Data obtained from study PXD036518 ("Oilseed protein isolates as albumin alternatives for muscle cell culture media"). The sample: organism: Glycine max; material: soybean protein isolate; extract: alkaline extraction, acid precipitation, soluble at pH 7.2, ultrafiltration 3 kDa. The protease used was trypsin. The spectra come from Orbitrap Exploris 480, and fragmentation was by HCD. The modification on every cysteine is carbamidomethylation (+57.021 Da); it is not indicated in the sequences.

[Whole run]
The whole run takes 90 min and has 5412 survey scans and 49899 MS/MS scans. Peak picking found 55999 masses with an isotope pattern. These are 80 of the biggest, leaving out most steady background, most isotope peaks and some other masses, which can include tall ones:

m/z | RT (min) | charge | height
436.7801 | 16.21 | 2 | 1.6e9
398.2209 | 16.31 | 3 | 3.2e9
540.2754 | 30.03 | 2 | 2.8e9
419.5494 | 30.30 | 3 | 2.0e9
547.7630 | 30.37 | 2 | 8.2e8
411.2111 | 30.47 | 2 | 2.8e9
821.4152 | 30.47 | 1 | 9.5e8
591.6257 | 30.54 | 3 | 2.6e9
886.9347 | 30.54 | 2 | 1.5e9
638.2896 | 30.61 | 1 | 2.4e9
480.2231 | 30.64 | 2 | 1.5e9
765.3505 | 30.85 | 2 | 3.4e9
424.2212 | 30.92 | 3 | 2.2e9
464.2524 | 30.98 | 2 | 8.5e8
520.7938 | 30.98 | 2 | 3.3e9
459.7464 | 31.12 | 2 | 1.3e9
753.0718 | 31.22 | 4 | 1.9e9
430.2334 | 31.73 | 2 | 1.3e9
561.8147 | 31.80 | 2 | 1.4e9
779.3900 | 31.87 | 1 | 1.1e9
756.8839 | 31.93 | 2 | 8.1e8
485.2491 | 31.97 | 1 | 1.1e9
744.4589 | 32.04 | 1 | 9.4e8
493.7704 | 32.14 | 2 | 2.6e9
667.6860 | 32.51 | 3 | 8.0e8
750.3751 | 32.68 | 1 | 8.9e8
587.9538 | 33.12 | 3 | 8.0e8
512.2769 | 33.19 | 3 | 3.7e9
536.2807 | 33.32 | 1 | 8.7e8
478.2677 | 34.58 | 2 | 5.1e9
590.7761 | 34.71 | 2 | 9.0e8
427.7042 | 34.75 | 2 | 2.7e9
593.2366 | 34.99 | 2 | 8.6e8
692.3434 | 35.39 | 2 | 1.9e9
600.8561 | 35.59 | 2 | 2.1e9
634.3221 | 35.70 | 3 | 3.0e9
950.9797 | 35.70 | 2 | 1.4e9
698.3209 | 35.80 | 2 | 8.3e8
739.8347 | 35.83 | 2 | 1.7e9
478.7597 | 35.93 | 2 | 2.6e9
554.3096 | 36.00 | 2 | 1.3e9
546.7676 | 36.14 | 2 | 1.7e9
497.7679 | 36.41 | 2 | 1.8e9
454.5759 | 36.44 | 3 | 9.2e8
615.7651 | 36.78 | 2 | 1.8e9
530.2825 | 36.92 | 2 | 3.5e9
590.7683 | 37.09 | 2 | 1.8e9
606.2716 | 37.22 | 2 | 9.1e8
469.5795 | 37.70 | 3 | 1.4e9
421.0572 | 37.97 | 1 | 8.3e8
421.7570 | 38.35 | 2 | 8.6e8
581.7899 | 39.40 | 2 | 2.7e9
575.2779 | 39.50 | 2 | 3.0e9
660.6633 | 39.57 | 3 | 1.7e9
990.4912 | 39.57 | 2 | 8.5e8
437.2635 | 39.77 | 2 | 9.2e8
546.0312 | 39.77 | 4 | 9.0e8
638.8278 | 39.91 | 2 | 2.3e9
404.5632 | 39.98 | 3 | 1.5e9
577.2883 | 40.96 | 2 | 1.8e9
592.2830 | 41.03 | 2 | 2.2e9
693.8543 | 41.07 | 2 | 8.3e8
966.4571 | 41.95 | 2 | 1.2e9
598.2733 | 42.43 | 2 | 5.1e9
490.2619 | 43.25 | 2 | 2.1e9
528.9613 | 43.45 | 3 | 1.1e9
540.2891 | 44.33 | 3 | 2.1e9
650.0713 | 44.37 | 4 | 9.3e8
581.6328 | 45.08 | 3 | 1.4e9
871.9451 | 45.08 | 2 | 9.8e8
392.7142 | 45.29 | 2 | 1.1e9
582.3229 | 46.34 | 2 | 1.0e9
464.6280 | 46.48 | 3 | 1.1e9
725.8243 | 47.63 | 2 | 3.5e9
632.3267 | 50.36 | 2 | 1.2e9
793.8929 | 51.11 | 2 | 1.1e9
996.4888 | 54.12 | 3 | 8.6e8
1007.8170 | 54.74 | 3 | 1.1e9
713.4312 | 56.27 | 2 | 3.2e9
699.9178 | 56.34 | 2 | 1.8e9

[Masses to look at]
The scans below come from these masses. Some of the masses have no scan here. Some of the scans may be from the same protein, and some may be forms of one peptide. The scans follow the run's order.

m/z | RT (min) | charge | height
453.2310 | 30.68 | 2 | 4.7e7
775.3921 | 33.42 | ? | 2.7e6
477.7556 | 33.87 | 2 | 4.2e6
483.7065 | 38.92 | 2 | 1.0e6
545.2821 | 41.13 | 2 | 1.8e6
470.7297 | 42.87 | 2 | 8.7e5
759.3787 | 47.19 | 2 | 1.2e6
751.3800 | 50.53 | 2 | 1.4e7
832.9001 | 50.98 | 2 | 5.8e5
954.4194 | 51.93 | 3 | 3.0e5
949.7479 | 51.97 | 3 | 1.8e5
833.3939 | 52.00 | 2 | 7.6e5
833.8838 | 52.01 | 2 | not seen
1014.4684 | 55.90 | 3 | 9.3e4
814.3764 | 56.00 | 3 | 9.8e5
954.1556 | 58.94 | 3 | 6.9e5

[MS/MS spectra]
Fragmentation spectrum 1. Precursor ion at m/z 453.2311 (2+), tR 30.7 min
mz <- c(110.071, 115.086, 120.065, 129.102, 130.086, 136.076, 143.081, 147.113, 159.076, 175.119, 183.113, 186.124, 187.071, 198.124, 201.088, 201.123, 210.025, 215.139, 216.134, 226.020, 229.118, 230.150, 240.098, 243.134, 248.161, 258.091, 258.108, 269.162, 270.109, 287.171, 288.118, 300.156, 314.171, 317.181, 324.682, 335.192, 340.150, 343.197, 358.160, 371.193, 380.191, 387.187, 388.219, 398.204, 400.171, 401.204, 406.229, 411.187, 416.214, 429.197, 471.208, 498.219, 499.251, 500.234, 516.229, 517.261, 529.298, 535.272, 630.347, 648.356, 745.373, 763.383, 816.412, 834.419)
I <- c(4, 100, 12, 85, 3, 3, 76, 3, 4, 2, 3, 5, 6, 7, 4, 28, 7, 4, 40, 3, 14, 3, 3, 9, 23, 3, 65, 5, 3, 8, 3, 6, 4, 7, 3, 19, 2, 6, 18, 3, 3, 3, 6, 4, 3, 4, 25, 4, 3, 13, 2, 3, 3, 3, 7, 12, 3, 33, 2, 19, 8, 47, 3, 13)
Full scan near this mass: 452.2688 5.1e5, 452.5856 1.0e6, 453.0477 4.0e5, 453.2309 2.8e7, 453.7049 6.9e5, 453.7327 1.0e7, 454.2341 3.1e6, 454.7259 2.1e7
Putative IDs:
1. AADLEASKT (very strong)
Assignments:
115.086  a2
120.065  y1
143.081  b2
159.076  int AS
187.071  int AD
198.124  int SK-H2O
201.088  int EA
201.123  int DL-CO
215.139  int LE-CO
216.134  int SK
229.118  int DL
230.150  y2-H2O
240.098  b3-H2O
243.134  int LE
248.161  y2
258.108  b3
269.162  int ASK-H2O
270.109  int EAS-H2O
287.171  int ASK
288.118  int EAS
300.156  int ADL
314.171  int LEA
317.181  y3-H2O
324.682  y6++
335.192  y3
340.150  int DLE-H2O
343.197  a4
358.160  int DLE
371.193  b4
388.219  y4-H2O
401.204  int LEAS
406.229  y4
416.214  int EASK
429.197  int ADLE
500.234  b5
517.261  y5-H2O
535.272  y5
630.347  y6-H2O
648.356  y6
745.373  y7-H2O
763.383  y7
816.412  y8-H2O
834.419  y8

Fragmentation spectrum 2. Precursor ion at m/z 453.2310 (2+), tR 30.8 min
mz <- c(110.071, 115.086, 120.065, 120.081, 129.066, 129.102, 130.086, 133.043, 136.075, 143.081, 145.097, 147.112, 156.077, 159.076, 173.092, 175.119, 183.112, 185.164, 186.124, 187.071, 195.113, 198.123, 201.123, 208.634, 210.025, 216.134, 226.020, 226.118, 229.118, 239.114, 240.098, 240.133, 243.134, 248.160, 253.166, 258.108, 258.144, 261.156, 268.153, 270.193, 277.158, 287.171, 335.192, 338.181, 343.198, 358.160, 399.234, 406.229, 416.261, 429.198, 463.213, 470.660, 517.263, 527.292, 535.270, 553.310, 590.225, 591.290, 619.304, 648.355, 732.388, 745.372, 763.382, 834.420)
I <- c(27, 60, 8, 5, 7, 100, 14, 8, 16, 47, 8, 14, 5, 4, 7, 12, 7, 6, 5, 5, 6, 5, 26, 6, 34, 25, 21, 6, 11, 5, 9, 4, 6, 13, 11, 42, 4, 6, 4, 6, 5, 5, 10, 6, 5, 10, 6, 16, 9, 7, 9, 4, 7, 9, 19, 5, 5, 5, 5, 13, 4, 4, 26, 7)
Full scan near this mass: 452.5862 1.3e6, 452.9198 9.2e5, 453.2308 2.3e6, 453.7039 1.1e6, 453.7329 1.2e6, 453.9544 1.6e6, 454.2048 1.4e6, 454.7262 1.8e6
Same precursor as scan 1 and at about the same time. The peaks in common include that scan's y1, y2, y3, y4, y5, y6, y7 and y8.
Putative IDs:
1. AADLEASKT (very strong)
Assignments:
115.086  a2
120.065  y1
143.081  b2
240.098  b3-H2O
248.160  y2
258.108  b3
287.171  int ASK
335.192  y3
358.160  int DLE
406.229  y4
429.198  int ADLE
517.263  y5-H2O
535.270  y5
648.355  y6
745.372  y7-H2O
763.382  y7
834.420  y8

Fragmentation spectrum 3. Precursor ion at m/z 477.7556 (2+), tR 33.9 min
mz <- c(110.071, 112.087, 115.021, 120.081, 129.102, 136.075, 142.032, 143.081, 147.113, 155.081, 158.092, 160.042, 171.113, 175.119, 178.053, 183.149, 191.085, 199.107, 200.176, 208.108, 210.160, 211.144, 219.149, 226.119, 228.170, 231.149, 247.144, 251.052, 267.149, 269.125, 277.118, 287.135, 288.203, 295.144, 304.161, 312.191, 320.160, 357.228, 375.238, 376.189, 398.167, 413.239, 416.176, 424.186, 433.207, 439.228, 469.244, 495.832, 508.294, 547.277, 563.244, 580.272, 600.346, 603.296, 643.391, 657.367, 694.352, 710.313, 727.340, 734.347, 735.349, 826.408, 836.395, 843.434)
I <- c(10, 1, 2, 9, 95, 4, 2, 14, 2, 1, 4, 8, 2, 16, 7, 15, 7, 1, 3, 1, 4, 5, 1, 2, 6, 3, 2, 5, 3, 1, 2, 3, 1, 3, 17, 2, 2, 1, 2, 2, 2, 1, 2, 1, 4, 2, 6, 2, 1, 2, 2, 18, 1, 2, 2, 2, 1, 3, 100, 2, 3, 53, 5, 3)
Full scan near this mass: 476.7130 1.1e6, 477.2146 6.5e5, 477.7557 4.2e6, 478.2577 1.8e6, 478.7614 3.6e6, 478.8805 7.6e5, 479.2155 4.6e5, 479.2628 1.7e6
Putative IDs:
1. KVFFEER (very strong)
Assignments:
112.087  imm(R-NH3)
120.081  imm(F)
158.092  y1-NH3
175.119  y1
200.176  a2
210.160  b2-H2O
211.144  b2-NH3
219.149  int VF-CO
228.170  b2
247.144  int VF
267.149  int FF-CO
277.118  int FE
287.135  y2-NH3
295.144  int FF
304.161  y2
357.228  b3-H2O
375.238  b3
416.176  y3-NH3
424.186  int FFE
433.207  y3
469.244  p-NH3++
563.244  y4-NH3
580.272  y4
710.313  y5-NH3
727.340  y5
826.408  y6

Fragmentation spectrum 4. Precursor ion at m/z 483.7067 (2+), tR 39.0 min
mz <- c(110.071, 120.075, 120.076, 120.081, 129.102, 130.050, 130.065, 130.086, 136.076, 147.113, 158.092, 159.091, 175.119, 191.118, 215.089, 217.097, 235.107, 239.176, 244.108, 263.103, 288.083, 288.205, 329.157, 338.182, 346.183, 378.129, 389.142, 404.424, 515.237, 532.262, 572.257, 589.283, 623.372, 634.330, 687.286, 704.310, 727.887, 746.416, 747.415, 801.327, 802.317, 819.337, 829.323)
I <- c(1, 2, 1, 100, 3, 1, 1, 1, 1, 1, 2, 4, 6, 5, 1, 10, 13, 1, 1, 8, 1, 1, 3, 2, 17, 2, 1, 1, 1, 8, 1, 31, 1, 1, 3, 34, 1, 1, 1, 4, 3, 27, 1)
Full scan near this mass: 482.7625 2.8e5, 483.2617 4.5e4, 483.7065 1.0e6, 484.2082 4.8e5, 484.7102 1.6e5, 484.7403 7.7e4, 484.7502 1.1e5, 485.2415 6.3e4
Putative IDs:
1. FDDGWGNR (very strong)
Assignments:
120.081  imm(F)
158.092  y1-NH3
159.091  imm(W)
175.119  y1
235.107  a2
244.108  int GW
263.103  b2
288.083  int DDG
329.157  y3-NH3
346.183  y3
378.129  b3
515.237  y4-NH3
532.262  y4
572.257  y5-NH3
589.283  y5
687.286  y6-NH3
704.310  y6
801.327  y7-H2O
802.317  y7-NH3
819.337  y7

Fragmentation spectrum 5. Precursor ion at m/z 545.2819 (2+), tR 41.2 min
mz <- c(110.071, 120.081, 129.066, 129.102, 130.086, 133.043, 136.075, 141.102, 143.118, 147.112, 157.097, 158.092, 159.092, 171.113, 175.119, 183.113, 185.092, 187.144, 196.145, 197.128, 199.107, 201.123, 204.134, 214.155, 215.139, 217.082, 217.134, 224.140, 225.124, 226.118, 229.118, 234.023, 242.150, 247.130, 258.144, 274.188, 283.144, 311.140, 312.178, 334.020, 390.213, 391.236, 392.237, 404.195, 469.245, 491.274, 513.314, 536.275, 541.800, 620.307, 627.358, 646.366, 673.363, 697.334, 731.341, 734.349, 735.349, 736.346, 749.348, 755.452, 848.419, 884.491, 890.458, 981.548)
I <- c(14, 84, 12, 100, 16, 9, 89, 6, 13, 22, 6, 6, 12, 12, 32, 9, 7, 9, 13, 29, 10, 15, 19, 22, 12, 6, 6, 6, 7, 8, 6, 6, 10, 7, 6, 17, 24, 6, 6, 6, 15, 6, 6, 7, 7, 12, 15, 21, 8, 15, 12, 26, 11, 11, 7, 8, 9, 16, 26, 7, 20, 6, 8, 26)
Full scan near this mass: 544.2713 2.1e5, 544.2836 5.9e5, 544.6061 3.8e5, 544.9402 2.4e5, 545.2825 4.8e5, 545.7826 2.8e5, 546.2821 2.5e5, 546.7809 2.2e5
Putative IDs:
1. QLVEETWGK (very strong)
Assignments:
129.102  y1-H2O
130.086  y1-NH3
147.112  y1
159.092  imm(W)
204.134  y2
214.155  a2
224.140  b2-H2O
225.124  b2-NH3
242.150  b2
390.213  y3
536.275  p-H2O++
620.307  y5
731.341  y6-H2O
749.348  y6
848.419  y7

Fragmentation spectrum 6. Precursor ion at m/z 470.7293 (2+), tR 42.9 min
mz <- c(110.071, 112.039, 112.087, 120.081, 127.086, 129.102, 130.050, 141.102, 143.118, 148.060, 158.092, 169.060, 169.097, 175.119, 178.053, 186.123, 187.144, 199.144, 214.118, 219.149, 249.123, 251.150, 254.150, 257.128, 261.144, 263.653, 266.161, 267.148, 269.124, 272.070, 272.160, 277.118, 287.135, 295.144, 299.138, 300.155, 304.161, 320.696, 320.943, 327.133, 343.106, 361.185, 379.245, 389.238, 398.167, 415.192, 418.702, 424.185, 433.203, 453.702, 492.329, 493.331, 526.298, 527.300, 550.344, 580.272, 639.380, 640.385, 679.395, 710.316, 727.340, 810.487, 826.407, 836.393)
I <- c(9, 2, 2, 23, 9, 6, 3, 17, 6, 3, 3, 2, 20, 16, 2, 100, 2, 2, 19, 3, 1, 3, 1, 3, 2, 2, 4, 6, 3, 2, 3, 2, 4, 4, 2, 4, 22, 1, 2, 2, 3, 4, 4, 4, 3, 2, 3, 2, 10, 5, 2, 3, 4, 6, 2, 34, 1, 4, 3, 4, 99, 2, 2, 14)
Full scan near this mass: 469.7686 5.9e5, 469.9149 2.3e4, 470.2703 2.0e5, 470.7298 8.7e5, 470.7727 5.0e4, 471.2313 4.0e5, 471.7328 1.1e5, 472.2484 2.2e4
Putative IDs:
1. NVFFEER (very strong)
Assignments:
112.087  imm(R-NH3)
120.081  imm(F)
158.092  y1-NH3
175.119  y1
186.123  a2
214.118  b2
249.123  int FE-CO
267.148  int FF-CO
277.118  int FE
287.135  y2-NH3
295.144  int FF
304.161  y2
361.185  b3
415.192  y3-H2O
424.185  int FFE
433.203  y3
580.272  y4
710.316  y5-NH3
727.340  y5
826.407  y6

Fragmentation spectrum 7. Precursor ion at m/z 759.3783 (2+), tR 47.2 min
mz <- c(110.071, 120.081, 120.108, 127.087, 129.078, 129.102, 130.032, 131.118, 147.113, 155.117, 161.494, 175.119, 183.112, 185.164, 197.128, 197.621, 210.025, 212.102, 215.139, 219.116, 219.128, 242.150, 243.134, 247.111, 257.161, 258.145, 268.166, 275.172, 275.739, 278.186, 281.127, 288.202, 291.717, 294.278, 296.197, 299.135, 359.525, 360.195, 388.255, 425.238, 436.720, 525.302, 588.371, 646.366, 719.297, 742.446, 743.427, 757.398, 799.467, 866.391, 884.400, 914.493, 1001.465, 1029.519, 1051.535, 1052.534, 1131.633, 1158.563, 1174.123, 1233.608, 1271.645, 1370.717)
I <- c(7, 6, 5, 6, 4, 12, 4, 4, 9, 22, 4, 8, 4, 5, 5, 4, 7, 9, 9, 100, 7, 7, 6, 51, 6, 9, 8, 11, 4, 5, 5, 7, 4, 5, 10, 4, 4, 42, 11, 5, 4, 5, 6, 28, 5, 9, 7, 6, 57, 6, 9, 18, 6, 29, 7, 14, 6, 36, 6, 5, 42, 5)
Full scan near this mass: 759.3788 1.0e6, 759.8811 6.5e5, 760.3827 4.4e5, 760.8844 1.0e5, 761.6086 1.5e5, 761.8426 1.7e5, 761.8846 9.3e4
Putative IDs:
1. M(+15.99)VLEDDPNSLLQK (very strong)
Assignments:
129.102  y1-H2O
147.113  y1
183.112  b2-CH4SO
212.102  int PN
215.139  int LE-CO
219.116  a2
242.150  int LQ
243.134  int LE
247.111  b2
257.161  y2-H2O
258.145  y2-NH3
275.172  y2
281.127  int PNS-H2O
296.197  b3-CH4SO
299.135  int PNS
360.195  b3
388.255  y3
425.238  b4-CH4SO
525.302  int PNSLL
588.371  y5
719.297  b6
799.467  y7
866.391  b8-CH4SO
914.493  y8
1029.519  y9
1158.563  y10
1271.645  y11
1370.717  y12

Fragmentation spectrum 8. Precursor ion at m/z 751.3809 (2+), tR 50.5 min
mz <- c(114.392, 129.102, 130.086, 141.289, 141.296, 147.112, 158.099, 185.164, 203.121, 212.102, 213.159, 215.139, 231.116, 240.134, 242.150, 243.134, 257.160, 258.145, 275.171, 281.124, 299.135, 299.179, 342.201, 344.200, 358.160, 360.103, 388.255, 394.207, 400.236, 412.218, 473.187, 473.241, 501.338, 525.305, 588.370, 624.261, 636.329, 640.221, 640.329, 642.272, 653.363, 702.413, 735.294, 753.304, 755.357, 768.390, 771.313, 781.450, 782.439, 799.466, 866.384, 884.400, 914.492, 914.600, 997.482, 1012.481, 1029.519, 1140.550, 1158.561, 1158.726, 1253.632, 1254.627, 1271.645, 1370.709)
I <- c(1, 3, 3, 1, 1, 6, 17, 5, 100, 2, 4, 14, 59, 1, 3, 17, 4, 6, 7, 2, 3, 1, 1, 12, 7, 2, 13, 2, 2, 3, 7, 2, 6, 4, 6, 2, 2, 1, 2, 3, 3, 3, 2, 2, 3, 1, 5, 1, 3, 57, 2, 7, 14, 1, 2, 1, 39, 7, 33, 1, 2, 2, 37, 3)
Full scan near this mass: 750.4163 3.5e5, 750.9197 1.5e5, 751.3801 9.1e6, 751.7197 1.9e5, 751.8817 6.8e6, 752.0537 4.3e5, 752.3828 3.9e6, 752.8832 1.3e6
Relative to scan 7, the neutral mass is about 15.99 Da lighter. Recurring here: that scan's y3, y5, y7, y8, y9, y10, y11 and y12. Shifted by that mass: scan 7's b2 to 231.116, b3 to 344.200.
Putative IDs:
1. MVLEDDPNSLLQK (very strong)
Assignments:
129.102  y1-H2O
130.086  y1-NH3
147.112  y1
185.164  int VL-CO
203.121  a2
212.102  int PN
213.159  int VL
215.139  int LE-CO
231.116  b2
242.150  int LQ
243.134  int LE
257.160  y2-H2O
258.145  y2-NH3
275.171  y2
281.124  int PNS-H2O
299.135  int PNS
342.201  int VLE
344.200  b3
358.160  int LED
360.103  int EDD
388.255  y3
400.236  y7++
412.218  int PNSL
473.187  int LEDD
473.241  b4
501.338  y4
525.305  int PNSLL
588.370  y5
636.329  y11++
653.363  int PNSLLQ
702.413  y6
781.450  y7-H2O
782.439  y7-NH3
799.466  y7
914.492  y8
1029.519  y9
1140.550  y10-H2O
1158.561  y10
1253.632  y11-H2O
1254.627  y11-NH3
1271.645  y11
1370.709  y12

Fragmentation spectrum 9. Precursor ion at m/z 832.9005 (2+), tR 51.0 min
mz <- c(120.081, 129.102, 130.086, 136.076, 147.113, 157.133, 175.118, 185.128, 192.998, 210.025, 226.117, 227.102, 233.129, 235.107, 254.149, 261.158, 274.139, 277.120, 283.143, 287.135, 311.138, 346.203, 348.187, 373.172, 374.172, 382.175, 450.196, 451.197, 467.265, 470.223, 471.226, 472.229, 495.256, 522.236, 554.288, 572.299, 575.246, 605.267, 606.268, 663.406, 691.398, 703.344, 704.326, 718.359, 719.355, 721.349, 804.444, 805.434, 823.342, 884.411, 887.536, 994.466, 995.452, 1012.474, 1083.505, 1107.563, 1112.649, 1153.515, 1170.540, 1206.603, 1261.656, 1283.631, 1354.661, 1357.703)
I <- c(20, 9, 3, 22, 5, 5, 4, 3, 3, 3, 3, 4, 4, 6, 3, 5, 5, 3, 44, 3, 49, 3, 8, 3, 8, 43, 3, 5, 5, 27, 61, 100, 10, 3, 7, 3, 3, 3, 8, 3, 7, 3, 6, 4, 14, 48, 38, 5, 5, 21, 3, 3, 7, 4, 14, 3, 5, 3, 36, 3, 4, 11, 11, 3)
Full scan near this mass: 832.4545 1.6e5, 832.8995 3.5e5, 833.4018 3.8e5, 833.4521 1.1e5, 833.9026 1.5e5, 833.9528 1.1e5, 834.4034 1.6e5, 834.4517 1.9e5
Putative IDs:
1. FYAISAQYPEFSNK (very strong)
Assignments:
120.081  imm(F)
129.102  y1-H2O
130.086  y1-NH3
136.076  imm(Y)
147.113  y1
157.133  int AI-CO
185.128  int AI
227.102  int PE
235.107  int YA
261.158  y2
277.120  int EF
283.143  a2
287.135  int SAQ
311.138  b2
348.187  y3
374.172  int PEF
382.175  b3
450.196  int SAQY
467.265  a4
495.256  b4
575.246  int PEFSN
703.344  y6-H2O
704.326  y6-NH3
721.349  y6
884.411  y7
994.466  y8-H2O
995.452  y8-NH3
1012.474  y8
1083.505  y9
1153.515  b10-NH3
1170.540  b10
1283.631  y11
1354.661  y12

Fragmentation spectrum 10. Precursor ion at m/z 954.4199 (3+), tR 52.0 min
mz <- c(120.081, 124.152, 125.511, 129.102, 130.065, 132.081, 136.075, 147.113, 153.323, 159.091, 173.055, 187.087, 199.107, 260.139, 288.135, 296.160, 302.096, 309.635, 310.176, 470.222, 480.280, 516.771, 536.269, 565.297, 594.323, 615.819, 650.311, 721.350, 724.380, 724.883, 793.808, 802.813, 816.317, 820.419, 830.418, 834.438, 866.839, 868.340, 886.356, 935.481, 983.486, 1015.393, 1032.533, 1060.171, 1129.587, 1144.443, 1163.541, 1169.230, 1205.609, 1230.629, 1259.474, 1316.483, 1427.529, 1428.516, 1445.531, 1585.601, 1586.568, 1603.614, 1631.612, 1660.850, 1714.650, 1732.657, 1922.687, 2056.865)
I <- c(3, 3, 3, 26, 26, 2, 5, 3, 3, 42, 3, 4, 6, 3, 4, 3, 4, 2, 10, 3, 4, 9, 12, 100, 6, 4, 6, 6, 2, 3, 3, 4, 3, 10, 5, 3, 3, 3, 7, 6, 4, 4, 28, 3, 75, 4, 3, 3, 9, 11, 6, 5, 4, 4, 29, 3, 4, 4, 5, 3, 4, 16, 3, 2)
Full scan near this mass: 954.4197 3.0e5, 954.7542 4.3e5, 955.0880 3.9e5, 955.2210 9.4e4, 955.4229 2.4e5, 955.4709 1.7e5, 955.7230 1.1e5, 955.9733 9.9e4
Putative IDs:
1. KPEDWDDEEDGEWTPPTIANPEYK (very strong)
Assignments:
129.102  y1-H2O
136.075  imm(Y)
147.113  y1
159.091  imm(W)
173.055  int DG
199.107  int TP
260.139  int WT-CO
288.135  int WT
296.160  int TPP
302.096  int EDG
310.176  y2
470.222  b4
480.280  int PPTIA
516.771  y9++
536.269  y4
565.297  y10++
594.323  int PPTIAN
615.819  y11++
650.311  y5
721.350  y6
816.317  b13++
834.438  y7
866.839  b14++
868.340  b7-H2O
886.356  b7
935.481  y8
1015.393  b8
1032.533  y9
1129.587  y10
1144.443  b9
1230.629  y11
1259.474  b10
1316.483  b11
1427.529  b12-H2O
1428.516  b12-NH3
1445.531  b12
1603.614  a13
1631.612  b13
1714.650  b14-H2O
1732.657  b14

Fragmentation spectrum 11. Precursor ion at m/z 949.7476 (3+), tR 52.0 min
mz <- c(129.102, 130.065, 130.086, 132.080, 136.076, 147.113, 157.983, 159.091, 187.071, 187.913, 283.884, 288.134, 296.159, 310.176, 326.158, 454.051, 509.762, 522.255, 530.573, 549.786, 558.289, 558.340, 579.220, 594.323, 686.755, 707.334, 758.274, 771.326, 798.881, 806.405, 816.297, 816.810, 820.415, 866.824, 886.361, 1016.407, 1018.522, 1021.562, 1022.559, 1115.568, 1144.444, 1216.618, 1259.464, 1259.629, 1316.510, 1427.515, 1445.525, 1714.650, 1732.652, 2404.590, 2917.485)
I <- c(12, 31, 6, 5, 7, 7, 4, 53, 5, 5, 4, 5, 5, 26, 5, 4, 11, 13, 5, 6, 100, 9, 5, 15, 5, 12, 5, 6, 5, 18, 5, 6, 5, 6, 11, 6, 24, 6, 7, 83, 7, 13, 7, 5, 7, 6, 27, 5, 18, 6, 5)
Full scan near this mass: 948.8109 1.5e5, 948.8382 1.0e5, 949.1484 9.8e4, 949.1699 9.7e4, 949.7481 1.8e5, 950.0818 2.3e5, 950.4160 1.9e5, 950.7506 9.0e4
Putative IDs:
1. KPEDWDDEEDGEWTPPTIANPDYK (very strong)
Assignments:
129.102  y1-H2O
130.086  y1-NH3
136.076  imm(Y)
147.113  y1
159.091  imm(W)
187.071  int GE
288.134  int WT
296.159  int TPP
310.176  y2
509.762  y9++
522.255  y4
549.786  y10-NH3++
558.289  y10++
594.323  int PPTIAN
707.334  y6
771.326  b6
816.297  b13++
820.415  y7
866.824  b14++
886.361  b7
1018.522  y9
1115.568  y10
1144.444  b9
1216.618  y11
1259.464  b10
1316.510  b11
1427.515  b12-H2O
1445.525  b12
1714.650  b14-H2O
1732.652  b14

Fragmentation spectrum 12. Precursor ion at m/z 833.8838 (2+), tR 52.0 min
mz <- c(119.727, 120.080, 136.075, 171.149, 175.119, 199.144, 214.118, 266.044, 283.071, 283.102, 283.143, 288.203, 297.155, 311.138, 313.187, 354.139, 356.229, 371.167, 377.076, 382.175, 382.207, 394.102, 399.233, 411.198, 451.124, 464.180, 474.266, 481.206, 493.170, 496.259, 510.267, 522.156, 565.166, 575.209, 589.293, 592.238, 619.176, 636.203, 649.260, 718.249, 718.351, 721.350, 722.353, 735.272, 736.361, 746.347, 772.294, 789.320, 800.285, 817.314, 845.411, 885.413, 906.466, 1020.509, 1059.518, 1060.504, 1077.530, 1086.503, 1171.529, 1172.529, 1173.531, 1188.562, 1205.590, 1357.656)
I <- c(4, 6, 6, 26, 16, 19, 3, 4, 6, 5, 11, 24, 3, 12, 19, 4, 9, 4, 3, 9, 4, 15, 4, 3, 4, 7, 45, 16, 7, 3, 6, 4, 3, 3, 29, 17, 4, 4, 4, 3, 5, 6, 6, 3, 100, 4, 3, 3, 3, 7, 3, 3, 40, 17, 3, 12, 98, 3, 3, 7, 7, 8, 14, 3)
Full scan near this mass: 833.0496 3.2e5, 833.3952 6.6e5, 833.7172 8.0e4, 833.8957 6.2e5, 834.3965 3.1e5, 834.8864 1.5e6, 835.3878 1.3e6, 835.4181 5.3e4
Putative IDs: not identified

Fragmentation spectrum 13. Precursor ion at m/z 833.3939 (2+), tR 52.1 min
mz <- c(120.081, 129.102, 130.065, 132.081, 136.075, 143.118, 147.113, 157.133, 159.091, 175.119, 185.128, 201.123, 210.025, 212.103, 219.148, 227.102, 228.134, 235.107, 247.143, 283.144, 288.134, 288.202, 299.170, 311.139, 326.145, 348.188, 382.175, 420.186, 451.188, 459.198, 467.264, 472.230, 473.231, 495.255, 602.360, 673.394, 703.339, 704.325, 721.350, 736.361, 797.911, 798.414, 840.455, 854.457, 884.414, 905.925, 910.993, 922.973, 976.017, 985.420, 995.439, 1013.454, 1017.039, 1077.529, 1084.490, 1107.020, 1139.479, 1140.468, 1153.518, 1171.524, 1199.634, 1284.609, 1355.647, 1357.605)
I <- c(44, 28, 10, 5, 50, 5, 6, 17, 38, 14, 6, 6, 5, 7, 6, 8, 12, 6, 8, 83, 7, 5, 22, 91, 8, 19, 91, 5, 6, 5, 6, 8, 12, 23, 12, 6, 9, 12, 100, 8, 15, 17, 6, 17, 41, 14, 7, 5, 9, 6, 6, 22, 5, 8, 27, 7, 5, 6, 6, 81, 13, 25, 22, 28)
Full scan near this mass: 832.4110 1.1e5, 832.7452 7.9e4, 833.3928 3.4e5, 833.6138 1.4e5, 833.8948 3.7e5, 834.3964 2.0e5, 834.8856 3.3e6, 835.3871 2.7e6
Putative IDs:
1. FYAISAEYPEFSNK (very strong)
Assignments:
120.081  imm(F)
129.102  y1-H2O
136.075  imm(Y)
147.113  y1
157.133  int AI-CO
185.128  int AI
201.123  int IS
227.102  int PE
235.107  int YA
283.144  a2
311.139  b2
348.188  y3
382.175  b3
467.264  a4
495.255  b4
703.339  y6-H2O
704.325  y6-NH3
721.350  y6
884.414  y7
995.439  y8-H2O
1013.454  y8
1084.490  y9
1153.518  b10-H2O
1171.524  b10
1284.609  y11
1355.647  y12

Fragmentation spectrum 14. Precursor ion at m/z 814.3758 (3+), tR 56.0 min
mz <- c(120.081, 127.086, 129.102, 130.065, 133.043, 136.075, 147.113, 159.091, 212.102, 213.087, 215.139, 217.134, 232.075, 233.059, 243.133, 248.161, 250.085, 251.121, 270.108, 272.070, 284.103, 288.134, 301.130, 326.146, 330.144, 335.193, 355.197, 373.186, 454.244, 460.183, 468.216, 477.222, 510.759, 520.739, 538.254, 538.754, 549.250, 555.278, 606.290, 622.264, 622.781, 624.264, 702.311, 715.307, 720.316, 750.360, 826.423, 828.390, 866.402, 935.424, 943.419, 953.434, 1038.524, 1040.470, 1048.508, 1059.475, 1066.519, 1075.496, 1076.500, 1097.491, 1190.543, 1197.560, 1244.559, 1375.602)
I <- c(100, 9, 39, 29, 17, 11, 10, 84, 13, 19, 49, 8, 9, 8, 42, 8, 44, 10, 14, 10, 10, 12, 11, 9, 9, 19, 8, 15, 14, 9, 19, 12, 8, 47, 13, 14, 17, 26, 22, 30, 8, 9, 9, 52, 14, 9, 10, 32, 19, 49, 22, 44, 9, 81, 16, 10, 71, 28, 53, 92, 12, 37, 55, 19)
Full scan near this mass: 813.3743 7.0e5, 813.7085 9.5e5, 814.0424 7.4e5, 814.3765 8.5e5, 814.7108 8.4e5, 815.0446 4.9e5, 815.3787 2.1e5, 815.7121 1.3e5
Putative IDs:
1. KFGGDTPYSIMFGPDICGYSTK (very strong)
Assignments:
120.081  imm(F)
129.102  y1-H2O
133.043  imm(C(cam))
136.075  imm(Y)
147.113  y1
213.087  int PD
248.161  y2
270.108  int GPD
335.193  y3
373.186  b4-NH3
468.216  b9-H2O++
477.222  b9++
520.739  y9++
538.254  y5-NH3
549.250  y10++
555.278  y5
606.290  b6
622.781  y11++
715.307  y6
828.390  y7
866.402  b8
935.424  b9-H2O
943.419  y8
953.434  b9
1038.524  a10
1040.470  y9
1048.508  b10-H2O
1066.519  b10
1097.491  y10
1197.560  b11
1244.559  y11
1375.602  y12

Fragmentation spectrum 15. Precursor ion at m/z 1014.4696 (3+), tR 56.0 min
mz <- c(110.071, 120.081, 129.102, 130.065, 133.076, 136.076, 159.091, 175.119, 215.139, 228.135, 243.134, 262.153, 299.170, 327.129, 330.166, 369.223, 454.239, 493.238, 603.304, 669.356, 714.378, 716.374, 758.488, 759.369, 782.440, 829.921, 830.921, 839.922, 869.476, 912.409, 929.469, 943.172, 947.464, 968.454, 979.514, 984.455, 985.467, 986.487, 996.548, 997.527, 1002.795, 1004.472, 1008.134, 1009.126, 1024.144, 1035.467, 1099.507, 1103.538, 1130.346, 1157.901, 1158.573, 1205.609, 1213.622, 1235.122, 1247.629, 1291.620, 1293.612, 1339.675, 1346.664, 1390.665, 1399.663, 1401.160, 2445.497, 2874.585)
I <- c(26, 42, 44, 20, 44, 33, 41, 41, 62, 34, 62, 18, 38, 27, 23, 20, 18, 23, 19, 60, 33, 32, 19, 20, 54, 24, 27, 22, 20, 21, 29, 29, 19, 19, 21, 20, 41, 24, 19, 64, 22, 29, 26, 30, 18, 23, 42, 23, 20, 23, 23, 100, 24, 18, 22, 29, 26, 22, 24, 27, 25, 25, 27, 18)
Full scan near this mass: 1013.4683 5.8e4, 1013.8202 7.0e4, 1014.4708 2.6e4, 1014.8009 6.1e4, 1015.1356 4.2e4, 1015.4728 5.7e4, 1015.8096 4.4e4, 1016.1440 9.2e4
Putative IDs: not identified

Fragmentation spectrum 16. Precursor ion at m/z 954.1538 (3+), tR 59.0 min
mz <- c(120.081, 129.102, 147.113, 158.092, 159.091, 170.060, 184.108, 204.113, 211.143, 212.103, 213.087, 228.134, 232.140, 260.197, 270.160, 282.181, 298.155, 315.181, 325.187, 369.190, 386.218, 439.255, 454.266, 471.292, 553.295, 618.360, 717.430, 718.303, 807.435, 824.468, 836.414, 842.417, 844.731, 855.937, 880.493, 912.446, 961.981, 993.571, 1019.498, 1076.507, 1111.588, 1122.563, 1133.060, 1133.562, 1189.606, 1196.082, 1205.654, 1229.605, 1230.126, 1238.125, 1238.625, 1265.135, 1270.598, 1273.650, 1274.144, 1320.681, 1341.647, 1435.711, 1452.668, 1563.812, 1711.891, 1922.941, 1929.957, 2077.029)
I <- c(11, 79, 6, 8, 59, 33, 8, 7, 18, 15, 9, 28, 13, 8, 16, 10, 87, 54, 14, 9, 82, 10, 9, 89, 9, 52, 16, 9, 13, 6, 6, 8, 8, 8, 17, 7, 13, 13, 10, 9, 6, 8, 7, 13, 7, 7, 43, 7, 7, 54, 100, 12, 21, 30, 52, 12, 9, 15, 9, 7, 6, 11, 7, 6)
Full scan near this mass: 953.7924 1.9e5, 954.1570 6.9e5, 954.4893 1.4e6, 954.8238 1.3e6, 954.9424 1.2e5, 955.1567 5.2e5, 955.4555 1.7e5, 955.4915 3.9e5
Putative IDs:
1. WKAPLIDNPDFKDDPDLYVFPNLK (very strong)
Assignments:
120.081  imm(F)
129.102  y1-H2O
147.113  y1
158.092  b2++
159.091  imm(W)
184.108  int NP-CO
211.143  int PL
212.103  int NP
213.087  int PD
228.134  int NL
260.197  y2
282.181  int APL
298.155  b2-NH3
315.181  b2
325.187  int PNL
369.190  b3-NH3
386.218  b3
439.255  int PLID
454.266  y4-NH3
471.292  y4
553.295  int PLIDN
618.360  y5
717.430  y6
718.303  int PDFKDD
807.435  b7-NH3
824.468  b7
855.937  y14++
880.493  y7
961.981  y16++
993.571  y8
1076.507  y18++
1133.060  y19++
1133.562  b10-NH3
1189.606  y20++
1205.654  y10
1229.605  y21-NH3++
1238.125  y21++
1238.625  y21++ isotope
1265.135  y22-NH3++
1273.650  y22++
1274.144  y22++ isotope
1320.681  y11
1435.711  y12
1563.812  y13
1922.941  y16

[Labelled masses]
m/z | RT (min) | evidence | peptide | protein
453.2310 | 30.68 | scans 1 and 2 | AADLEASKT | EF-hand domain-containing protein (K7L8B5)
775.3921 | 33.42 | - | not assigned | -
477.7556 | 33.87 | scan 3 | KVFFEER | Calreticulin (I1NF03)
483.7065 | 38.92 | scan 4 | FDDGWGNR | Calreticulin (I1NF03)
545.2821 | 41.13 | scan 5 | QLVEETWGK | a variant or close relative of Calreticulin (I1NF03)
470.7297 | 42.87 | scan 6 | NVFFEER | a variant or close relative of Calreticulin (I1NF03)
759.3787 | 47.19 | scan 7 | M(+15.99)VLEDDPNSLLQK | EF-hand domain-containing protein (K7L8B5)
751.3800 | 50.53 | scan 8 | MVLEDDPNSLLQK | EF-hand domain-containing protein (K7L8B5)
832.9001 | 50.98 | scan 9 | FYAISAQYPEFSNK | Calreticulin (I1NF03)
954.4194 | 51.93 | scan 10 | KPEDWDDEEDGEWTPPTIANPEYK | a variant or close relative of Calreticulin (I1NF03)
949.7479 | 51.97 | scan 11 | KPEDWDDEEDGEWTPPTIANPDYK | Calreticulin (I1NF03)
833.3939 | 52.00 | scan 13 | FYAISAEYPEFSNK | Calreticulin (I1NF03) (or a close relative)
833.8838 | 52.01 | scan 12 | not assigned | -
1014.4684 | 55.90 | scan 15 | not assigned | -
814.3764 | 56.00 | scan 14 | KFGGDTPYSIMFGPDICGYSTK | Calreticulin (I1NF03)
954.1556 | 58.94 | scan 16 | WKAPLIDNPDFKDDPDLYVFPNLK | Calreticulin (I1NF03)

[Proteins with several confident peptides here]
- Scans 1, 2, 7 and 8: 2 peptides of EF-hand domain-containing protein (LOC100792416, K7L8B5). These scans cover residues 116-137 of its 137 residues.
- Scans 3, 4, 5, 6, 9, 10, 11, 13, 14 and 16: 10 peptides of Calreticulin (LOC100811997, I1NF03) or of its close relatives.